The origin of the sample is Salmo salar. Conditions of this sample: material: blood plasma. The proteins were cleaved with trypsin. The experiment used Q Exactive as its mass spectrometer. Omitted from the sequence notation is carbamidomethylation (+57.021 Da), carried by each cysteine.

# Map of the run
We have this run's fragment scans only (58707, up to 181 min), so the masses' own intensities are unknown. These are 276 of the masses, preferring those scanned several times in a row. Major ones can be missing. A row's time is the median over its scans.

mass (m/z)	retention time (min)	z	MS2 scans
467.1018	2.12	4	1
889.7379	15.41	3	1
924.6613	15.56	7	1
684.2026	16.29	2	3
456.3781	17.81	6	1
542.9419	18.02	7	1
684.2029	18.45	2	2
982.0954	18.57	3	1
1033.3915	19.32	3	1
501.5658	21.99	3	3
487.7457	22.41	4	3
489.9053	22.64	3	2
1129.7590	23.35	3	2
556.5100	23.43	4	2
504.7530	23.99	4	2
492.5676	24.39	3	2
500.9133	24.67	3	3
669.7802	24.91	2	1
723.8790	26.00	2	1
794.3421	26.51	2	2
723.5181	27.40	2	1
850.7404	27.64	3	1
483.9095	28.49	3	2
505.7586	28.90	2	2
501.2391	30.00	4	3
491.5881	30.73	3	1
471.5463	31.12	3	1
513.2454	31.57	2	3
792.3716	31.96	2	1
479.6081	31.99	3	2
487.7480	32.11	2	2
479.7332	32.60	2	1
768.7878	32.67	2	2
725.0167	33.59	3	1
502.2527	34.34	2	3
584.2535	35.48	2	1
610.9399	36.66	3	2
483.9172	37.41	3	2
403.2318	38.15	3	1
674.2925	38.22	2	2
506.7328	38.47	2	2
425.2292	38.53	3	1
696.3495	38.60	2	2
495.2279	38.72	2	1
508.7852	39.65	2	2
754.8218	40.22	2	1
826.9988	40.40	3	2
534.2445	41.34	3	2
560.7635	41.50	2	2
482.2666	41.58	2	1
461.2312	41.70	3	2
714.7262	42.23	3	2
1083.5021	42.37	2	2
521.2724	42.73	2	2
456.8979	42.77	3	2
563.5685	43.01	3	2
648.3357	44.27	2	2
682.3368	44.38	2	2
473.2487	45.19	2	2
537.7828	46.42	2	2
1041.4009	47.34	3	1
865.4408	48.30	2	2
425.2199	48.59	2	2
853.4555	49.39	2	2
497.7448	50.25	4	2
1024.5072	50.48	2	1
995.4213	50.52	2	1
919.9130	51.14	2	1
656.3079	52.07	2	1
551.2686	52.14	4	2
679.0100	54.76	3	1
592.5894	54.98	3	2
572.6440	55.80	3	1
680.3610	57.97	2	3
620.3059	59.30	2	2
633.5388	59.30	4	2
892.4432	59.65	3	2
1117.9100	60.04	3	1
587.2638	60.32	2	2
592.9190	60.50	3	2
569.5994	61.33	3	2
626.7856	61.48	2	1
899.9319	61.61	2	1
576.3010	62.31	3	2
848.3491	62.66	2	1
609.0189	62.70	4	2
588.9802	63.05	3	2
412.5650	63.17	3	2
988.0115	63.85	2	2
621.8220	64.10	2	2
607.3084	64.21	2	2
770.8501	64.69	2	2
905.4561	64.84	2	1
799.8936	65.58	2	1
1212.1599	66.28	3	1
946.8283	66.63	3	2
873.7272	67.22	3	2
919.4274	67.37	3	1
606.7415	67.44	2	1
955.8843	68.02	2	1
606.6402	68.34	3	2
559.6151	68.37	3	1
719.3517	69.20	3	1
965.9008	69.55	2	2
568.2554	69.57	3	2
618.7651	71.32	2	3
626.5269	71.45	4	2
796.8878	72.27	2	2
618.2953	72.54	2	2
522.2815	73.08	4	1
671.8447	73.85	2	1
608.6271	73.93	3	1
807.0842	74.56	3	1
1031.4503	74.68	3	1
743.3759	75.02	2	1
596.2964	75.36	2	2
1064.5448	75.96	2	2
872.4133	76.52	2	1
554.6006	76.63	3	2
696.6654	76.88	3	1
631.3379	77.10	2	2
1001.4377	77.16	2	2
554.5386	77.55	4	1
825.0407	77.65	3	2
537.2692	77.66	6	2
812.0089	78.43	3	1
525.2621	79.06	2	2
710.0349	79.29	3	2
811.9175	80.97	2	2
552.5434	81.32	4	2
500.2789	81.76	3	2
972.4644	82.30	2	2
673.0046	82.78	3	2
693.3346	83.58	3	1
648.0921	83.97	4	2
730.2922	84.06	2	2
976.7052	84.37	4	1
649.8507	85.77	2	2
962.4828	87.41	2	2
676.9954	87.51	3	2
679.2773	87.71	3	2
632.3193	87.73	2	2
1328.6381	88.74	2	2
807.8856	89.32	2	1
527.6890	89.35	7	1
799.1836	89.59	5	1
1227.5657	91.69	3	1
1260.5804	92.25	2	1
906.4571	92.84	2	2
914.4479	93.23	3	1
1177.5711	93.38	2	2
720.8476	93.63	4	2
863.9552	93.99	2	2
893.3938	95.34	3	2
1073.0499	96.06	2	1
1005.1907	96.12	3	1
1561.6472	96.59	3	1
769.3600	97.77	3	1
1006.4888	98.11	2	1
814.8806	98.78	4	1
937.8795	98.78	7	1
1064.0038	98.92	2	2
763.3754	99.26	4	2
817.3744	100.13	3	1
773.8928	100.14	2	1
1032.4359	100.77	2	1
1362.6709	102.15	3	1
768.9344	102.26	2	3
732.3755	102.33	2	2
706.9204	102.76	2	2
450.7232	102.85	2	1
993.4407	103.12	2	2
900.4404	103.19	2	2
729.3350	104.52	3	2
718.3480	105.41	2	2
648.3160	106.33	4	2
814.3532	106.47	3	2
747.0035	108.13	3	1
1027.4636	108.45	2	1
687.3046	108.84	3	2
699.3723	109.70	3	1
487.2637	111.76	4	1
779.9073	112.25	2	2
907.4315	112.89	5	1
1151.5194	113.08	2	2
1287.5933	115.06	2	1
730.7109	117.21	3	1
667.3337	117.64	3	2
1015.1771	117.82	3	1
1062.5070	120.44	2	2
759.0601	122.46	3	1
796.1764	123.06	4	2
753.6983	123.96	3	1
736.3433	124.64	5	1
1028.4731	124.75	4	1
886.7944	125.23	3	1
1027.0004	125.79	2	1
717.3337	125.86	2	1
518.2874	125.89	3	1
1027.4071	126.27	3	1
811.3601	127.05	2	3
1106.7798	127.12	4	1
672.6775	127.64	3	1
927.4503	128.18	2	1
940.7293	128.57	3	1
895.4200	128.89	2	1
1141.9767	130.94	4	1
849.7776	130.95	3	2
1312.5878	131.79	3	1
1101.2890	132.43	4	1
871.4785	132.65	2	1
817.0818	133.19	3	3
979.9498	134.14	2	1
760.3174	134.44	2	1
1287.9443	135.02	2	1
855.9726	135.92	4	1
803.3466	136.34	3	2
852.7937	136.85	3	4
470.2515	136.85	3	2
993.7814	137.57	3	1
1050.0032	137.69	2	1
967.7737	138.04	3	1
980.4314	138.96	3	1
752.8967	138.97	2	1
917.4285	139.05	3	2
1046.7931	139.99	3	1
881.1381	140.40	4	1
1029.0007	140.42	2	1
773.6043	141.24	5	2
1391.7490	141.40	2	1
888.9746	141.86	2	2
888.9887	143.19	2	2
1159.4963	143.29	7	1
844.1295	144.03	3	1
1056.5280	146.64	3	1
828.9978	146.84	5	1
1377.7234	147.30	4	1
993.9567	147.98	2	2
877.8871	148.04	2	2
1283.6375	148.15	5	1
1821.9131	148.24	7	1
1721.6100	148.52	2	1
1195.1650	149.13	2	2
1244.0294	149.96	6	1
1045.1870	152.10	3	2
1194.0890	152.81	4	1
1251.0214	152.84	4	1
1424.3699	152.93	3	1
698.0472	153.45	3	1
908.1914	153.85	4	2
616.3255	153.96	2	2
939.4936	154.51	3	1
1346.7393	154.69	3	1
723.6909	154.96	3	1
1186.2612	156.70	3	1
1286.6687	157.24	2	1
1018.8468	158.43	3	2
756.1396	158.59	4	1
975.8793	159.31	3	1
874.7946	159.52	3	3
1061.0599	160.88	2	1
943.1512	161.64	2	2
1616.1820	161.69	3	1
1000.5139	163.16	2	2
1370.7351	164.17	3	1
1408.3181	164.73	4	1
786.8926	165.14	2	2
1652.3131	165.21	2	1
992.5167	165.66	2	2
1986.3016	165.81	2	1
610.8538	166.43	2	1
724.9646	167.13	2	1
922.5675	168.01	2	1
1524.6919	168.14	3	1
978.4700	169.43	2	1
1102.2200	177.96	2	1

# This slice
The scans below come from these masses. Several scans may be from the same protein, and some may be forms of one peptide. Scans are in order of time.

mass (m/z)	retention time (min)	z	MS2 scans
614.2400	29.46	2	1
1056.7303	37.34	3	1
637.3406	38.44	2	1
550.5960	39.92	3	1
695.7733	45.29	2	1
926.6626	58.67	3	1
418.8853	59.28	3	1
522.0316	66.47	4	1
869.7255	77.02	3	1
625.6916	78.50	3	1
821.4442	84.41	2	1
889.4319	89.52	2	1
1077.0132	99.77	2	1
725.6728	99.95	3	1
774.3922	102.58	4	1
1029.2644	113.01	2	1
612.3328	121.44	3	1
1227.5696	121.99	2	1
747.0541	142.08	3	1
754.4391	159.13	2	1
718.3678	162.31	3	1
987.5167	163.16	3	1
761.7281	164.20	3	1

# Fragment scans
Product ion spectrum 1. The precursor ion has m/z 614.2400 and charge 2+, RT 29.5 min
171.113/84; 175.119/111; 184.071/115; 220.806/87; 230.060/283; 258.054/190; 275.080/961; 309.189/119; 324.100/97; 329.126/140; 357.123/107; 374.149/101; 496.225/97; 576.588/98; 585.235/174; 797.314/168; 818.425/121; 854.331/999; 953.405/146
Peak annotations:
585.235	y4
797.314	y6 +PD
854.331	y7 +G
953.405	y8 +V
275.080	b2 +CN
374.149	b3 +V
258.054	b2-NH3
357.123	b3-NH3
324.100	CY internal
Call: CNVGPDDCYK (0.90)
From: trypsin (habp2, A0A1S3N3C0)

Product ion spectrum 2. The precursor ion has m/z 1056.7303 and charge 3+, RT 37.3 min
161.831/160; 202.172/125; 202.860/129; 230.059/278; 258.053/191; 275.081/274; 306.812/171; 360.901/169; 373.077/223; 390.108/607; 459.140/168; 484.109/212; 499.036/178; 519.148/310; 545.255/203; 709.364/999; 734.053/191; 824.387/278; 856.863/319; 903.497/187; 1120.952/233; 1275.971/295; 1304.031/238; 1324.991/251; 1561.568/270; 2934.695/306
Peak annotations:
709.364	y5
824.387	y6 +D
275.081	b2 +CN
390.108	b3 +D
519.148	b4 +E
258.053	b2-NH3
373.077	b3-NH3
Call: CNDEVDCDDESDEKDCEQVDYRQDK with an M+2 precursor (0.50); or CNDEVDCDDESDEKDCEQ[+0.9840]VDYRQDK with an M+1 precursor (0.05)
Deamidation and a 13C precursor both add about 1 Da.
From: Complement component C8 alpha chain (c8a, A0A1S3LZ65), if the peptide is right

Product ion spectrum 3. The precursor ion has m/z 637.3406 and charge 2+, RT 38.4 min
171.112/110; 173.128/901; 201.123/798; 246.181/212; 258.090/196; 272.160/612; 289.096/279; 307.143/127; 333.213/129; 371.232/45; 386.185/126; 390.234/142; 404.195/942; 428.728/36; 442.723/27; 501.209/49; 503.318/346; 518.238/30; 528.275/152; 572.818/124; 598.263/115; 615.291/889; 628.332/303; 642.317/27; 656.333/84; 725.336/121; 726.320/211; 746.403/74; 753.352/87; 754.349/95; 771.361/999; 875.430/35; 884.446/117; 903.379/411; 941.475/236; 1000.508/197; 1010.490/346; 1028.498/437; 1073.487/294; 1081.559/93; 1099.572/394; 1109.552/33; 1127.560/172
Peak annotations:
246.181	y2 +VK
333.213	y3 +S
390.234	y4 +G
503.318	y5 +L
746.403	y7 +QD
572.818	y10^2 +RLE
528.275	b4
656.333	b5 +Q
771.361	b6 +D
386.185	b6^2
884.446	b7 +L
442.723	b7^2
941.475	b8 +G
1028.498	b9 +S
1127.560	b10 +V
753.352	b6-H2O
1010.490	b9-H2O
1109.552	b10-H2O
1000.508	a9
1099.572	a10
628.332	parent-H2O^2
Call: ERLEQDLGSVK (0.99)
From: Apolipoprotein A-IV (APOA4, B5X8U6)

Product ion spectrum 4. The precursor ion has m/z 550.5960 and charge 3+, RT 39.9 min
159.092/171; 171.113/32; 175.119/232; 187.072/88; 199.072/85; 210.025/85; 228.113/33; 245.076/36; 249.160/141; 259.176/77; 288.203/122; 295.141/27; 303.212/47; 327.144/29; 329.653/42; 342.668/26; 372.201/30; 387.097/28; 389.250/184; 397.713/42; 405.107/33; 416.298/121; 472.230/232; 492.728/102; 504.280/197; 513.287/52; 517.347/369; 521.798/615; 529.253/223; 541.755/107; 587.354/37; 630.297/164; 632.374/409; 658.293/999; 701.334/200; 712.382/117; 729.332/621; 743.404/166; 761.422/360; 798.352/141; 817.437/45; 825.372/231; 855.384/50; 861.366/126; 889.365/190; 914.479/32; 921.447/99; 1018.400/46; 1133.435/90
Peak annotations:
303.212	y2 +RK
416.298	y3 +L
517.347	y4 +T
259.176	y4^2
632.374	y5 +D
761.422	y6 +E
921.447	y7 +C
472.230	b4
529.253	b5 +G
658.293	b6 +E
329.653	b6^2
729.332	b7 +A
889.365	b8 +C
1018.400	b9 +E
1133.435	b10 +D
743.404	y6-H2O
630.297	a6
701.334	a7
861.366	a8
187.072	GE internal
245.076	ED internal
387.097	CED-H2O internal
405.107	CED internal
Call: [-17.0265]-QGFRGEACEDTLRK (0.99)
From: Complement component C8 alpha chain (c8a, A0A1S3LZ65)

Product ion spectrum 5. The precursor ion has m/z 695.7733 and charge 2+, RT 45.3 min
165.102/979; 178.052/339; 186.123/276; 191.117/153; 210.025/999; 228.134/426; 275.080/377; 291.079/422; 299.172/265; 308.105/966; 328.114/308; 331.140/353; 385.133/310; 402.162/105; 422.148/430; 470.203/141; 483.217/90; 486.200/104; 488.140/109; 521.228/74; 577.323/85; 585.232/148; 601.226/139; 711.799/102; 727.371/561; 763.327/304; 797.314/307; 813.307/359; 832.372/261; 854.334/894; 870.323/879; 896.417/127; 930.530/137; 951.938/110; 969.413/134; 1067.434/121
Peak annotations:
470.203	y3 +CYK
585.232	y4 +D
813.307	y6 +P[+15.9949]D
870.323	y7 +G
308.105	b2 +FC
422.148	b3 +N
Call: FCNVGP[+15.9949]DDCYK (0.70)
From: trypsin (habp2, A0A1S3N3C0), if the peptide is right

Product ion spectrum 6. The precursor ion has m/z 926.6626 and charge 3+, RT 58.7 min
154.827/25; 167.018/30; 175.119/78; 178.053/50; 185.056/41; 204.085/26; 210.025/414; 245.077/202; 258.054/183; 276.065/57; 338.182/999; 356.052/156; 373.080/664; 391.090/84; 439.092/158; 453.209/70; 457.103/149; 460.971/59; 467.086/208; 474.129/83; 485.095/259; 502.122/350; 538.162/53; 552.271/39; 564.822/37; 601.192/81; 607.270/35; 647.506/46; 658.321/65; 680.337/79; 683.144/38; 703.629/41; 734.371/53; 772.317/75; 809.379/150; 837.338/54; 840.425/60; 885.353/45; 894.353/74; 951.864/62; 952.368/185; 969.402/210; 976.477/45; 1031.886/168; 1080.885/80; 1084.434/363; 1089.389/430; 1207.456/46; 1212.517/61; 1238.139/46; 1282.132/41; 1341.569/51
Peak annotations:
175.119	y1 +R
338.182	y2 +Y
453.209	y3 +D
552.271	y4 +V
680.337	y5 +Q
809.379	y6 +E
969.402	y7 +C
1084.434	y8 +D
1212.517	y9 +K
1341.569	y10 +E
772.317	y12^2 +SD
894.353	y14^2 +DE
951.864	y15^2 +D
1031.886	y16^2 +C
1089.389	y17^2 +D
258.054	b2 +CN[-17.0265]
373.080	b3 +D
502.122	b4 +E
601.192	b5 +V
885.353	y14-H2O^2
1080.885	y17-NH3^2
356.052	b3-NH3
485.095	b4-NH3
474.129	a4
245.077	DE internal
276.065	DC internal
391.090	DCD internal
Call: CN[-17.0265]DEVDCDDESDEKDCEQVDYR (0.75)
From: Complement component C8 alpha chain (c8a, A0A1S3LZ65), if the peptide is right

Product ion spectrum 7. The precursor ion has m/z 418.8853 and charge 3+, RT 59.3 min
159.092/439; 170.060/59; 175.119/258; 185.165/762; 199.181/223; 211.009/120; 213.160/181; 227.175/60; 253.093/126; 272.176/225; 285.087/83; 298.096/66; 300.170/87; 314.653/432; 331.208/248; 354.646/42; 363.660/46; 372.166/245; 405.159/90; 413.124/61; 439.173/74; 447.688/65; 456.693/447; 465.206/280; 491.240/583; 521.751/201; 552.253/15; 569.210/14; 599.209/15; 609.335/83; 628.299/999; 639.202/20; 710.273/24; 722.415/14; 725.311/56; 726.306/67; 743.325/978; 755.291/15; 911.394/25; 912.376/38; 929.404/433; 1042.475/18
Peak annotations:
175.119	y1 +R
331.208	y3 +GV
491.240	y4 +C
628.299	y5 +H
314.653	y5^2
743.325	y6 +D
372.166	y6^2
929.404	y7 +W
465.206	y7^2
521.751	y8^2 +L
213.160	b2 +VL
725.311	y6-H2O
911.394	y7-H2O
912.376	y7-NH3
456.693	y7-NH3^2
609.335	b5-H2O
185.165	a2
199.181	LL-CO internal
227.175	LL internal
253.093	DH internal
272.176	LW-CO internal
298.096	HC internal
300.170	LW internal
413.124	DHC internal
439.173	WDH internal
552.253	LWDH internal
159.092	imm W
Call: VLLWDHCGVR (0.99)
From: trypsin (habp2, A0A1S3N3C0)

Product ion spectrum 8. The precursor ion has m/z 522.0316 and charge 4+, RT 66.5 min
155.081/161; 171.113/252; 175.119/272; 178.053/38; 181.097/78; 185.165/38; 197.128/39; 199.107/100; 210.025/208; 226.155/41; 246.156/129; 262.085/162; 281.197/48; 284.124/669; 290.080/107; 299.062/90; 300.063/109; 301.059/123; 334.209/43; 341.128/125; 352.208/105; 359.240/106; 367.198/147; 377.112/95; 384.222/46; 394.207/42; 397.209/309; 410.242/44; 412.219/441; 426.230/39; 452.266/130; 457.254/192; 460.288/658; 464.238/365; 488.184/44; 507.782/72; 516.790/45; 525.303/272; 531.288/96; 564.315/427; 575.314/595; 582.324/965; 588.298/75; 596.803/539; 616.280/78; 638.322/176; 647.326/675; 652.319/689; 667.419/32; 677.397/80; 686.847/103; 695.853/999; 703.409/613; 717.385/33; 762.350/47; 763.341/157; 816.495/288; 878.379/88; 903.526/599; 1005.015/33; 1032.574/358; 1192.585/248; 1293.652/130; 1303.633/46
Peak annotations:
175.119	y1 +R
246.156	y2 +A
359.240	y3 +I
460.288	y4 +T
575.314	y5 +D
703.409	y6 +K
352.208	y6^2
816.495	y7 +L
903.526	y8 +S
452.266	y8^2
1032.574	y9 +E
516.790	y9^2
596.803	y10^2 +C
1293.652	y11 +T
647.326	y11^2
695.853	y12^2 +P
464.238	y12^3
171.113	b2 +GL
582.324	b6
507.782	y9-H2O^2
638.322	y11-H2O^2
686.847	y12-H2O^2
281.197	b3-H2O
564.315	b6-H2O
677.397	b7-H2O
155.081	PG internal
181.097	PT-H2O internal
199.107	PT internal
226.155	KP internal
262.085	TC internal
284.124	PGE internal
290.080	CE internal
377.112	CES internal
397.209	PGEL internal
412.219	KPGE internal
488.184	PTCE internal
Call: GLKPGELPTCESLKDTIAR (0.99)
From: Phosphoglycerate mutase (LOC100194644, B5DGT9)

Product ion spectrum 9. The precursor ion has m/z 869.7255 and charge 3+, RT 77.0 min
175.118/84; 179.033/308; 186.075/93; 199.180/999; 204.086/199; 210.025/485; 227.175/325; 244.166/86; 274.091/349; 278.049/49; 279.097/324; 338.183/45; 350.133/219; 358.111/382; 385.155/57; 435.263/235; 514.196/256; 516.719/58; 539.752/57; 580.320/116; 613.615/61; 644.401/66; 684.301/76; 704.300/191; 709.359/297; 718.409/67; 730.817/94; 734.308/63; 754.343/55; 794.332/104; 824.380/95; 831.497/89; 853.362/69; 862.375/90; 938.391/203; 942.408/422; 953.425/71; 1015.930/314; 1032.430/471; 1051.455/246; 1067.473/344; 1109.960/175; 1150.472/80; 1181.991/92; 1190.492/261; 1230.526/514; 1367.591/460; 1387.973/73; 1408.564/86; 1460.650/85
Peak annotations:
175.118	y1 +R
338.183	y2 +Y
580.320	y4 +KN
709.359	y5 +E
824.380	y6 +D
953.425	y7 +E
1067.473	y8 +N
1230.526	y9 +Y
1367.591	y10 +H
684.301	y10^2
862.375	y13^2 +ENL
942.408	y14^2 +C
1015.930	y15^2 +F
1051.455	y16^2 +A
1190.492	y18^2 +YD
227.175	b2 +LI
1181.991	y18-NH3^2
199.180	a2
279.097	YD internal
350.133	YDA internal
Call: LIYDAFCENLHYNEDEKNYR with an M+1 precursor (0.99)
From: Complement component C8 alpha chain (c8a, A0A1S3LZ65)

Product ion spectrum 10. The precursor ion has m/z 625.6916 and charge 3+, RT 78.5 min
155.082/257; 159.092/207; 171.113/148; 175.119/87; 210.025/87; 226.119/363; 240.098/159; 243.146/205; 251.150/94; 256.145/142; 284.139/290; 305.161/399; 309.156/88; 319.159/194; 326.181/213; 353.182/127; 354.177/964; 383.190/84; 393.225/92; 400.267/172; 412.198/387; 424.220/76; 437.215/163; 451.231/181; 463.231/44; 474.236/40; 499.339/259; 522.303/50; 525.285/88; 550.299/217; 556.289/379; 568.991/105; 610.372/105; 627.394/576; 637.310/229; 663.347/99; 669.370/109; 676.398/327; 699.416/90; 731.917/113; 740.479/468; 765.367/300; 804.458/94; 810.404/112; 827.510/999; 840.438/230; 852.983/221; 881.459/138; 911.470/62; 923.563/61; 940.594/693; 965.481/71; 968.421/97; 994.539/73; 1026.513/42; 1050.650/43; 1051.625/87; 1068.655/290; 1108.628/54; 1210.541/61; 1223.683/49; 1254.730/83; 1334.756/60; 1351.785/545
Peak annotations:
400.267	y3 +RPK
499.339	y4 +V
627.394	y5 +Q
740.479	y6 +L
827.510	y7 +S
940.594	y8 +L
1068.655	y9 +Q
1254.730	y10 +W
1351.785	y11 +P
676.398	y11^2
804.458	y14^2 +GAQ
852.983	y15^2 +P
568.991	y15^3
171.113	b2 +AV
610.372	y5-NH3
923.563	y8-NH3
1050.650	y9-H2O
1051.625	y9-NH3
1334.756	y11-NH3
731.917	y12-NH3^2
155.082	PG internal
226.119	QP internal
256.145	PW-CO internal
284.139	PW internal
354.177	PGAQ internal
412.198	QPW internal
451.231	PGAQP internal
525.285	PWQL internal
637.310	PGAQPW internal
159.092	imm W
Call: AVPGAQPWQLSLQVRPK (0.99)
From: trypsin (habp2, A0A1S3N3C0)

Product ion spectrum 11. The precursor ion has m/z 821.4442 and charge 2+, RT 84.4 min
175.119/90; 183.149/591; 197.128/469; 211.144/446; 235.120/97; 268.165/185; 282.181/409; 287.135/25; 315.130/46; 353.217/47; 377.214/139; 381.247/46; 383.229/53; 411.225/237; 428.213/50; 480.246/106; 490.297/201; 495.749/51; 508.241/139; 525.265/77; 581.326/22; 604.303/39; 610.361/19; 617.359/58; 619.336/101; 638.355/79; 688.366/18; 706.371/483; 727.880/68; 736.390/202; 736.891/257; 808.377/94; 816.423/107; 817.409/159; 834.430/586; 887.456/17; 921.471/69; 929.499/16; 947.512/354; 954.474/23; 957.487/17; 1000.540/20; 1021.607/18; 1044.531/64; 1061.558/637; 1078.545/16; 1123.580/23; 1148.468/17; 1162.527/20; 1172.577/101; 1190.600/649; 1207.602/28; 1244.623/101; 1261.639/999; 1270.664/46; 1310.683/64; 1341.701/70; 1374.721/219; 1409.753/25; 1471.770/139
Peak annotations:
175.119	y1 +R
377.214	y3 +TT
490.297	y4 +L
619.336	y5 +E
706.371	y6 +S
834.430	y7 +Q
947.512	y8 +L
1061.558	y9 +N
1190.600	y10 +E
1261.639	y11 +A
1374.721	y12 +L
1471.770	y13 +P
736.390	y13^2
268.165	b3 +VAP
381.247	b4 +L
581.326	b6 +AE
688.366	y6-H2O
816.423	y7-H2O
817.409	y7-NH3
929.499	y8-H2O
1044.531	y9-NH3
1172.577	y10-H2O
727.880	y13-NH3^2
183.149	PL-CO internal
211.144	PL internal
282.181	APL internal
315.130	AEN internal
353.217	APLA internal
411.225	PLAE internal
428.213	LAEN internal
525.265	PLAEN internal
736.891	y13^2+i
Call: VAPLAENLQSELTTR (0.99)
From: Apolipoprotein A-IV (APOA4, B5X8U6) (or a close relative)

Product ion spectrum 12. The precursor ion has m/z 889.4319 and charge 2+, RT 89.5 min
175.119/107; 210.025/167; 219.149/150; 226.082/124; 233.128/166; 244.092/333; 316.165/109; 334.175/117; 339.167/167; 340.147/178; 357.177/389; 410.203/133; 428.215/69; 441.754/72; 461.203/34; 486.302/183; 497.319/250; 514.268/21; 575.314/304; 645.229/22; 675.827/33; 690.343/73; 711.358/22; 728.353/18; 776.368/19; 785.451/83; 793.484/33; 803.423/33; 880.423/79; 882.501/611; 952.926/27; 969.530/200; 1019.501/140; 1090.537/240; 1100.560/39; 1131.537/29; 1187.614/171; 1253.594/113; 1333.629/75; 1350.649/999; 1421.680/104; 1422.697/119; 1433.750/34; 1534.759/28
Peak annotations:
175.119	y1 +R
575.314	y5
690.343	y6 +D
803.423	y7 +L
1019.501	y9 +ES
1090.537	y10 +A
1253.594	y11 +Y
1350.649	y12 +P
675.827	y12^2
1421.680	y13 +A
711.358	y13^2
1534.759	y14 +L
244.092	b2 +QD
357.177	b3 +L
428.215	b4 +A
1333.629	y12-NH3
226.082	b2-H2O
339.167	b3-H2O
340.147	b3-NH3
410.203	b4-H2O
880.423	parent-H2O^2
461.203	PYAE internal
Call: QDLAPYAESLDSEALR (0.99)
From: Apolipoprotein A-IV (APOA4, B5X8U6)

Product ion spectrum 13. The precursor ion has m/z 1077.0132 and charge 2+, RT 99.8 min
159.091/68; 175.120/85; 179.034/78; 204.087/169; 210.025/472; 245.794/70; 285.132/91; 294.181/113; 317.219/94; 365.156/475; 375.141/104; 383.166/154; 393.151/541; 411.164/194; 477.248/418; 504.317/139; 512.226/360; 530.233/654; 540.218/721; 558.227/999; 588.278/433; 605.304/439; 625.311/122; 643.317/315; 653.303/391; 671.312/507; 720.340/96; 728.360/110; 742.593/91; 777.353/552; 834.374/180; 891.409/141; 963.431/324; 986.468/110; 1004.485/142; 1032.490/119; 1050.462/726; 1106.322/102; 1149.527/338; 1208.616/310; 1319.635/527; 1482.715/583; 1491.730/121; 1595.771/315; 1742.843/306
Peak annotations:
317.219	y3 +GLK
477.248	y4 +C
605.304	y5 +Q
720.340	y6 +D
777.353	y7 +G
963.431	y8 +W
1050.462	y9 +S
1149.527	y10 +V
1319.635	y12 +GI
1482.715	y13 +Y
1595.771	y14 +I
1742.843	y15 +F
411.164	b4
558.227	b5 +F
671.312	b6 +I
834.374	b7 +Y
891.409	b8 +G
1004.485	b9 +I
588.278	y5-NH3
393.151	b4-H2O
540.218	b5-H2O
653.303	b6-H2O
986.468	b9-H2O
383.166	a4
530.233	a5
643.317	a6
285.132	HF internal
159.091	imm W
Call: EGSHFIYGIVSWGDQCGLK (0.99)
From: trypsin (habp2, A0A1S3N3C0)

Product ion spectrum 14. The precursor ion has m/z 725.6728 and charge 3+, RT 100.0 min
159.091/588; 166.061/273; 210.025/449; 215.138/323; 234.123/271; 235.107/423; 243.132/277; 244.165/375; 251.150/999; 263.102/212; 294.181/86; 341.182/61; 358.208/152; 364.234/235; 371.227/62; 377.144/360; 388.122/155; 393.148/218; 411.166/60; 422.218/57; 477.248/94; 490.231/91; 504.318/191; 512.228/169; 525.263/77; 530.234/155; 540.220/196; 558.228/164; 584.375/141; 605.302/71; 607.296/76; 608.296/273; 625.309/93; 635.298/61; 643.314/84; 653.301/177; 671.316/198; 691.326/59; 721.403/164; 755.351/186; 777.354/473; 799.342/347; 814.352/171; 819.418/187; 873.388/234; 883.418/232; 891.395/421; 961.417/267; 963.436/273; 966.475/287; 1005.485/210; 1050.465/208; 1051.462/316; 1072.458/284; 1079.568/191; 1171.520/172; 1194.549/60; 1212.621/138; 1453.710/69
Against scan 13, this peptide measures about 21.98 Da heavier. Recurring here: scan 13's b4, b5, b6, b8, y4 and y5. Shifted by that mass: scan 13's y7 to 799.342, y9 to 1072.458, y10 to 1171.520.
Peak annotations:
477.248	y4
605.302	y5 +Q
799.342	y7 +GD[+21.9819]
1072.458	y9 +SW
1171.520	y10 +V
411.166	b4
558.228	b5 +F
671.316	b6 +I
891.395	b8 +YG
393.148	b4-H2O
540.220	b5-H2O
653.301	b6-H2O
873.388	b8-H2O
530.234	a5
159.091	imm W
Call: EGSHFIYGIVSWGDQCGLK + a sodium ion in place of a proton (+21.982 Da) (site open) (0.90)
From: trypsin (habp2, A0A1S3N3C0)

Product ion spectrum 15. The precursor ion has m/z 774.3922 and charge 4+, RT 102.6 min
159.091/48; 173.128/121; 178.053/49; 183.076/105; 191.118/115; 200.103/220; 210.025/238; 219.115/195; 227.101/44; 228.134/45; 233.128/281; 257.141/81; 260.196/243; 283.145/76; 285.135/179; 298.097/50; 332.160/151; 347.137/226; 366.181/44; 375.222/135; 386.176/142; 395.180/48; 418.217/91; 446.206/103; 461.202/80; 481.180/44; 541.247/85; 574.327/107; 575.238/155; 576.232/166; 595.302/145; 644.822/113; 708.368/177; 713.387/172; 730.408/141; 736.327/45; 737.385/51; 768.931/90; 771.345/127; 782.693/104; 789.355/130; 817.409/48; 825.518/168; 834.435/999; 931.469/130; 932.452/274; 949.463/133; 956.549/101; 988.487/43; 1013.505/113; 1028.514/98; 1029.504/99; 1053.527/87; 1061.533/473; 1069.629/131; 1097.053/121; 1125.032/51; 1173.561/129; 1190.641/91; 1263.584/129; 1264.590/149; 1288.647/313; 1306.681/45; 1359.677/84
Peak annotations:
260.196	y2 +LK
375.222	y3 +D
574.327	y5 +AQ
737.385	y6 +Y
834.435	y7 +P
949.463	y8 +D
1190.641	y10 +KL
931.469	y16^2
1061.533	y18^2 +PY
1097.053	y19^2 +A
200.103	b2 +AQ
347.137	b3 +M[+15.9949]
446.206	b4 +V
789.355	b7 +QQS
817.409	y7-NH3
1288.647	y11-NH3
644.822	y11-NH3^2
183.076	b2-NH3
771.345	b7-H2O
228.134	VQ internal
332.160	APY internal
461.202	PYAE internal
576.232	PYAED internal
Call: AQM[+15.9949]VQQSLAPYAEDLKDKLDPYAQDLK (0.99)
From: Apolipoprotein A-IV (APOA4, B5X8U6)

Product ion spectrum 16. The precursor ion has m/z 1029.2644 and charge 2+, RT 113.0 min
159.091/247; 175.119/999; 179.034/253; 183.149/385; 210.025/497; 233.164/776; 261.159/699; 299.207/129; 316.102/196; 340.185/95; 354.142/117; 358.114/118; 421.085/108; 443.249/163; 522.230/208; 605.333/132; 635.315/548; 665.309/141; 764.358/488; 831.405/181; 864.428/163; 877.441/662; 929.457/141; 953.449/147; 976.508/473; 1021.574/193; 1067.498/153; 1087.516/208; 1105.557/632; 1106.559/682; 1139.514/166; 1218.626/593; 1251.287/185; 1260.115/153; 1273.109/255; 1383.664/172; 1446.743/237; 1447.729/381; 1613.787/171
Peak annotations: none made
Call: unidentified

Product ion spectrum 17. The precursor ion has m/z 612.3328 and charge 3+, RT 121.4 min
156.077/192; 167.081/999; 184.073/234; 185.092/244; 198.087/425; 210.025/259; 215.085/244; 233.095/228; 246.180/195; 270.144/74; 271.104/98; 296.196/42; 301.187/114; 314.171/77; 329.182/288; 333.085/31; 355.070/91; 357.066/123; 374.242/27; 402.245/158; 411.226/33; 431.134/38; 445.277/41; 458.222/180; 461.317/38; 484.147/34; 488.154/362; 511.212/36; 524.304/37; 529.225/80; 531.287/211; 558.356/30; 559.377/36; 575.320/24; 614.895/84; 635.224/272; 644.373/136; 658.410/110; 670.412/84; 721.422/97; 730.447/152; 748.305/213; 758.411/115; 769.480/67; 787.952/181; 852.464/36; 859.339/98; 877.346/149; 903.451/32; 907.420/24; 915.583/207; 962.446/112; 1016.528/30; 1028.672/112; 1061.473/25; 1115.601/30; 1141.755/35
Peak annotations:
246.180	y2 +VK
559.377	y5 +VTL
915.583	y8 +KDI
1028.672	y9 +I
1141.755	y10 +L
614.895	y11^2 +S
658.410	y12^2 +S
730.447	y14^2 +GS
787.952	y15^2 +D
769.480	y7-H2O
721.422	y14-H2O^2
233.095	a2
Call: EMDGSSSLIKDIVTLVK (0.99)
From: Complement component C8 alpha chain (c8a, A0A1S3LZ65)

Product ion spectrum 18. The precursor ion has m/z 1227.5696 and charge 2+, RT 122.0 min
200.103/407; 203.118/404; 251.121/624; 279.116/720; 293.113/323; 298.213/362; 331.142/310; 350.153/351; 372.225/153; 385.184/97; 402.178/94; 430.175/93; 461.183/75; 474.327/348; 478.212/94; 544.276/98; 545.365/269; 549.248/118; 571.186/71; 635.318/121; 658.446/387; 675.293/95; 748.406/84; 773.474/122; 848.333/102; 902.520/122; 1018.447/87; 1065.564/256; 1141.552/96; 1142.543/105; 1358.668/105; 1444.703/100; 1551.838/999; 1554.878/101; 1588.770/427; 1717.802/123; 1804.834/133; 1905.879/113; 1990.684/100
Peak annotations:
474.327	y4
545.365	y5 +A
658.446	y6 +L
773.474	y7 +D
902.520	y8 +E
1065.564	y9 +Y
1444.703	y12 +SEY
1588.770	y14 +GS
1717.802	y15 +E
1804.834	y16 +S
1905.879	y17 +T
279.116	b2 +FM
350.153	b3 +A
478.212	b4 +Q
549.248	b5 +A
461.183	b4-NH3
251.121	a2
200.103	AQ internal
293.113	EY internal
331.142	MAQ internal
402.178	MAQA internal
Call: FMAQATSEGSSEYYEDLATLLK (0.99)
From: Complement component C8 alpha chain (c8a, A0A1S3LZ65)

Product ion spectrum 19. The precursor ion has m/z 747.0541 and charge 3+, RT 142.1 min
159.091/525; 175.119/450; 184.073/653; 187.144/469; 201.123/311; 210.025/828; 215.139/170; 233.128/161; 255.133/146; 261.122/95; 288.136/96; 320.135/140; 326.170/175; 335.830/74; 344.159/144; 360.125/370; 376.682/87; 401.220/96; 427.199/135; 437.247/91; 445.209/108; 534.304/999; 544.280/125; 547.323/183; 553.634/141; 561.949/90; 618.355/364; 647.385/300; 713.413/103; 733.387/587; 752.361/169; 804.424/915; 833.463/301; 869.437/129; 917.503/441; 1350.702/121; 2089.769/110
Peak annotations:
175.119	y1 +R
437.247	y3 +VY
534.304	y4 +P
647.385	y5 +L
833.463	y6 +W
215.139	b2 +TL
401.220	b3 +W
187.144	a2
159.091	imm W
Call: TLWTILEGTDQM[+15.9949]WLPVYR with an M+1 precursor (0.85)
From: a variant or close relative of Phosphoglycerate mutase (LOC100194644, B5DGT9)

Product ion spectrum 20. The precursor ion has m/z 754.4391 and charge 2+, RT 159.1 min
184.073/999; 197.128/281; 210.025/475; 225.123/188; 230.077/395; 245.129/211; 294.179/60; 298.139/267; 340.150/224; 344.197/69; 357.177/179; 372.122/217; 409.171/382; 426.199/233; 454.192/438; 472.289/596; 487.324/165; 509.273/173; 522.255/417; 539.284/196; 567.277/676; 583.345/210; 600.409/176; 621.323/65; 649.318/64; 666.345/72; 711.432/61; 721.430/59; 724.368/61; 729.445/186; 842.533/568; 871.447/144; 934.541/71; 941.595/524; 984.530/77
Peak annotations:
487.324	y4
600.409	y5 +L
729.445	y6 +E
842.533	y7 +L
941.595	y8 +V
225.123	b2 +[-17.0265]-QI
340.150	b3 +D
454.192	b4 +N
567.277	b5 +I
666.345	b6 +V
649.318	b6-NH3
197.128	a2
426.199	a4
539.284	a5
357.177	ELN internal
Call: [-17.0265]-QIDNIVLELNLLK (0.99)
From: Tetranectin (TETN, B5X8P7)

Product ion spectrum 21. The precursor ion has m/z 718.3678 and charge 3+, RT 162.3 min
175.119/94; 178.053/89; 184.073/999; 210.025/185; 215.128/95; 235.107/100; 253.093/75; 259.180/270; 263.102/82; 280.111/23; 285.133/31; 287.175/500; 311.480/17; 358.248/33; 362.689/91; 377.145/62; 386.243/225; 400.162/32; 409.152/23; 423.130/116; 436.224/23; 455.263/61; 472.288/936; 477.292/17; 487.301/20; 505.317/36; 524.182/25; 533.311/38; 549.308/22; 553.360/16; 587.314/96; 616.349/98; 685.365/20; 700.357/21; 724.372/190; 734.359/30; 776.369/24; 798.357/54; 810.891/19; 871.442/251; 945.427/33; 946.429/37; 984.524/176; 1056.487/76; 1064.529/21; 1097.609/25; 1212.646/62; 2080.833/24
Peak annotations:
175.119	y1 +R
587.314	b6
724.372	b7 +H
362.689	b7^2
984.524	b9 +IF
1212.646	b11 +EV
Call: LSDLTGHIFEVESESFALR with an M+3 precursor (0.50)
From: Dynein axonemal heavy chain 5 (dnah5l, A0A1S3QA02), if the peptide is right

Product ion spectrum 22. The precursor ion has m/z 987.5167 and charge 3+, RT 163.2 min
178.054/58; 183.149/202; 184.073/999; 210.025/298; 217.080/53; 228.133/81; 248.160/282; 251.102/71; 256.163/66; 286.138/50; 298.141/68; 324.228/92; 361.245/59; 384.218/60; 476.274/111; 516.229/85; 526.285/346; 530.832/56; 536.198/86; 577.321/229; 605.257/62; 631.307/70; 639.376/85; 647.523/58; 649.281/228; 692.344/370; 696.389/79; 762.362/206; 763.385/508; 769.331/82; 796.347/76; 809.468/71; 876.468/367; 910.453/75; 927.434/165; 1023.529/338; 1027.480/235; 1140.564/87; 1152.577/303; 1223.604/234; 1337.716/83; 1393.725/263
Peak annotations:
248.160	y2 +TK
361.245	y3 +L
476.274	y4 +D
577.321	y5 +T
692.344	y6 +D
763.385	y7 +A
876.468	y8 +L
1023.529	y9 +F
1152.577	y10 +E
1223.604	y11 +A
1393.725	y13 +GL
927.434	b8
1337.716	b12
796.347	b7-H2O
217.080	TD internal
251.102	SY internal
286.138	DLG internal
324.228	LLP internal
526.285	PLLSD internal
639.376	PLLSDL internal
Call: FSYSTDLLPLLSDLGLAEFLADTDLTK with an M+2 precursor (0.99)
From: Pigment epithelium-derived factor (LOC106603571, A0A1S3RKU6)

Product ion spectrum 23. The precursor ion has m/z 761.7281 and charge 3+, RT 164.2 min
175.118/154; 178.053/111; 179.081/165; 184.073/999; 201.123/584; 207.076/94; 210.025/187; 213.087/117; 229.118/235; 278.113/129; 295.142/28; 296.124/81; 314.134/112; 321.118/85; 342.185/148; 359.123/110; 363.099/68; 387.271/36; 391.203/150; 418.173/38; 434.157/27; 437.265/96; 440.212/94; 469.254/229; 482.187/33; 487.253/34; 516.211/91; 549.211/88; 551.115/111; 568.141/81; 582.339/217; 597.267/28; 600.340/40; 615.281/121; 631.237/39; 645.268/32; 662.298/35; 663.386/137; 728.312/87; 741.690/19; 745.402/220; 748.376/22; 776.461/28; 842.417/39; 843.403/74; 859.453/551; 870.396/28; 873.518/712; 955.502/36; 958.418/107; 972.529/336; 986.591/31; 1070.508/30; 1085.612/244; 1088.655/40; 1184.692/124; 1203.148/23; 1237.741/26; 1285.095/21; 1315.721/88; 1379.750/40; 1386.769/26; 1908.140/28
Peak annotations:
175.118	y1 +R
387.271	y3 +LV
663.386	y5 +FE
776.461	y6 +I
873.518	y7 +P
437.265	y7^2
986.591	y8 +L
1379.750	y11 +YET
207.076	b1 +[+43.0058]-Y
321.118	b2 +N
418.173	b3 +P
549.211	b4 +M
662.298	b5 +L
600.340	y10-NH3^2
645.268	b5-NH3
179.081	a1
342.185	PML internal
487.253	PIFE internal
Call: [+43.0058]-YNPMLIEYETLPIFELVR (0.85)
From: Complement component C8 alpha chain (c8a, A0A1S3LZ65)

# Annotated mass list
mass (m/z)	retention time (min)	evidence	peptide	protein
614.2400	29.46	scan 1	CNVGPDDCYK	habp2
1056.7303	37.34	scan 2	CNDEVDCDDESDEKDCEQVDYRQDK with an M+2 precursor (uncertain)	c8a, if the peptide is right
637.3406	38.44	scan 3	ERLEQDLGSVK	APOA4
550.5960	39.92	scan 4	[-17.0265]-QGFRGEACEDTLRK	c8a
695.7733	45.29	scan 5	FCNVGP[+15.9949]DDCYK (uncertain)	habp2, if the peptide is right
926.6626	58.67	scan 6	CN[-17.0265]DEVDCDDESDEKDCEQVDYR (uncertain)	c8a, if the peptide is right
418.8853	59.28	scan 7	VLLWDHCGVR	habp2
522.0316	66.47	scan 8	GLKPGELPTCESLKDTIAR	Phosphoglycerate mutase (B5DGT9)
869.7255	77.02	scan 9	LIYDAFCENLHYNEDEKNYR with an M+1 precursor	c8a
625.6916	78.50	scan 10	AVPGAQPWQLSLQVRPK	habp2
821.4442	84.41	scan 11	VAPLAENLQSELTTR	APOA4 (or a close relative)
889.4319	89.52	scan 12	QDLAPYAESLDSEALR	APOA4
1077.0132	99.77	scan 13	EGSHFIYGIVSWGDQCGLK	habp2
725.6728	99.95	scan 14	EGSHFIYGIVSWGDQCGLK and a sodium ion in place of a proton (+21.982 Da), position not fixed by the fragments	habp2
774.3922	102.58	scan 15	AQM[+15.9949]VQQSLAPYAEDLKDKLDPYAQDLK	APOA4
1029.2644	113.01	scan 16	unknown	-
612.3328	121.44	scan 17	EMDGSSSLIKDIVTLVK	c8a
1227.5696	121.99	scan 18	FMAQATSEGSSEYYEDLATLLK	c8a
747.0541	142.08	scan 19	TLWTILEGTDQM[+15.9949]WLPVYR with an M+1 precursor	a variant or close relative of Phosphoglycerate mutase (B5DGT9)
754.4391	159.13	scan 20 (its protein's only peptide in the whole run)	[-17.0265]-QIDNIVLELNLLK	TETN (rests on one peptide)
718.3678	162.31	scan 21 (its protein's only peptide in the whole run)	LSDLTGHIFEVESESFALR with an M+3 precursor (uncertain)	dnah5l, if the peptide is right (rests on one peptide)
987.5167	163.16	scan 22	FSYSTDLLPLLSDLGLAEFLADTDLTK with an M+2 precursor	Pigment epithelium-derived factor (A0A1S3RKU6)
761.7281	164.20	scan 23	[+43.0058]-YNPMLIEYETLPIFELVR	c8a

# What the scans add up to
- Scans 1, 7, 10, 13 and 14: 4 peptides of trypsin (habp2, A0A1S3N3C0). These scans cover residues 191-200, 270-279, 386-402 and 582-600 of its 623 residues. Scan 5 may belong here too.
- Scans 3, 11, 12 and 15: 4 peptides of Apolipoprotein A-IV (APOA4, B5X8U6). These scans cover residues 105-115, 138-153 and 200-241 of its 255 residues. 1 of the peptides could also come from a close relative.
- Scans 4, 9, 17, 18 and 23: 5 peptides of Complement component C8 alpha chain (c8a, A0A1S3LZ65). These scans cover residues 220-239, 249-270, 439-455, 483-500 and 553-566 of its 615 residues. Scans 2 and 6 may belong here too.
- Scans 8 and 19: 2 peptides of Phosphoglycerate mutase (LOC100194644, B5DGT9) or of its close relatives.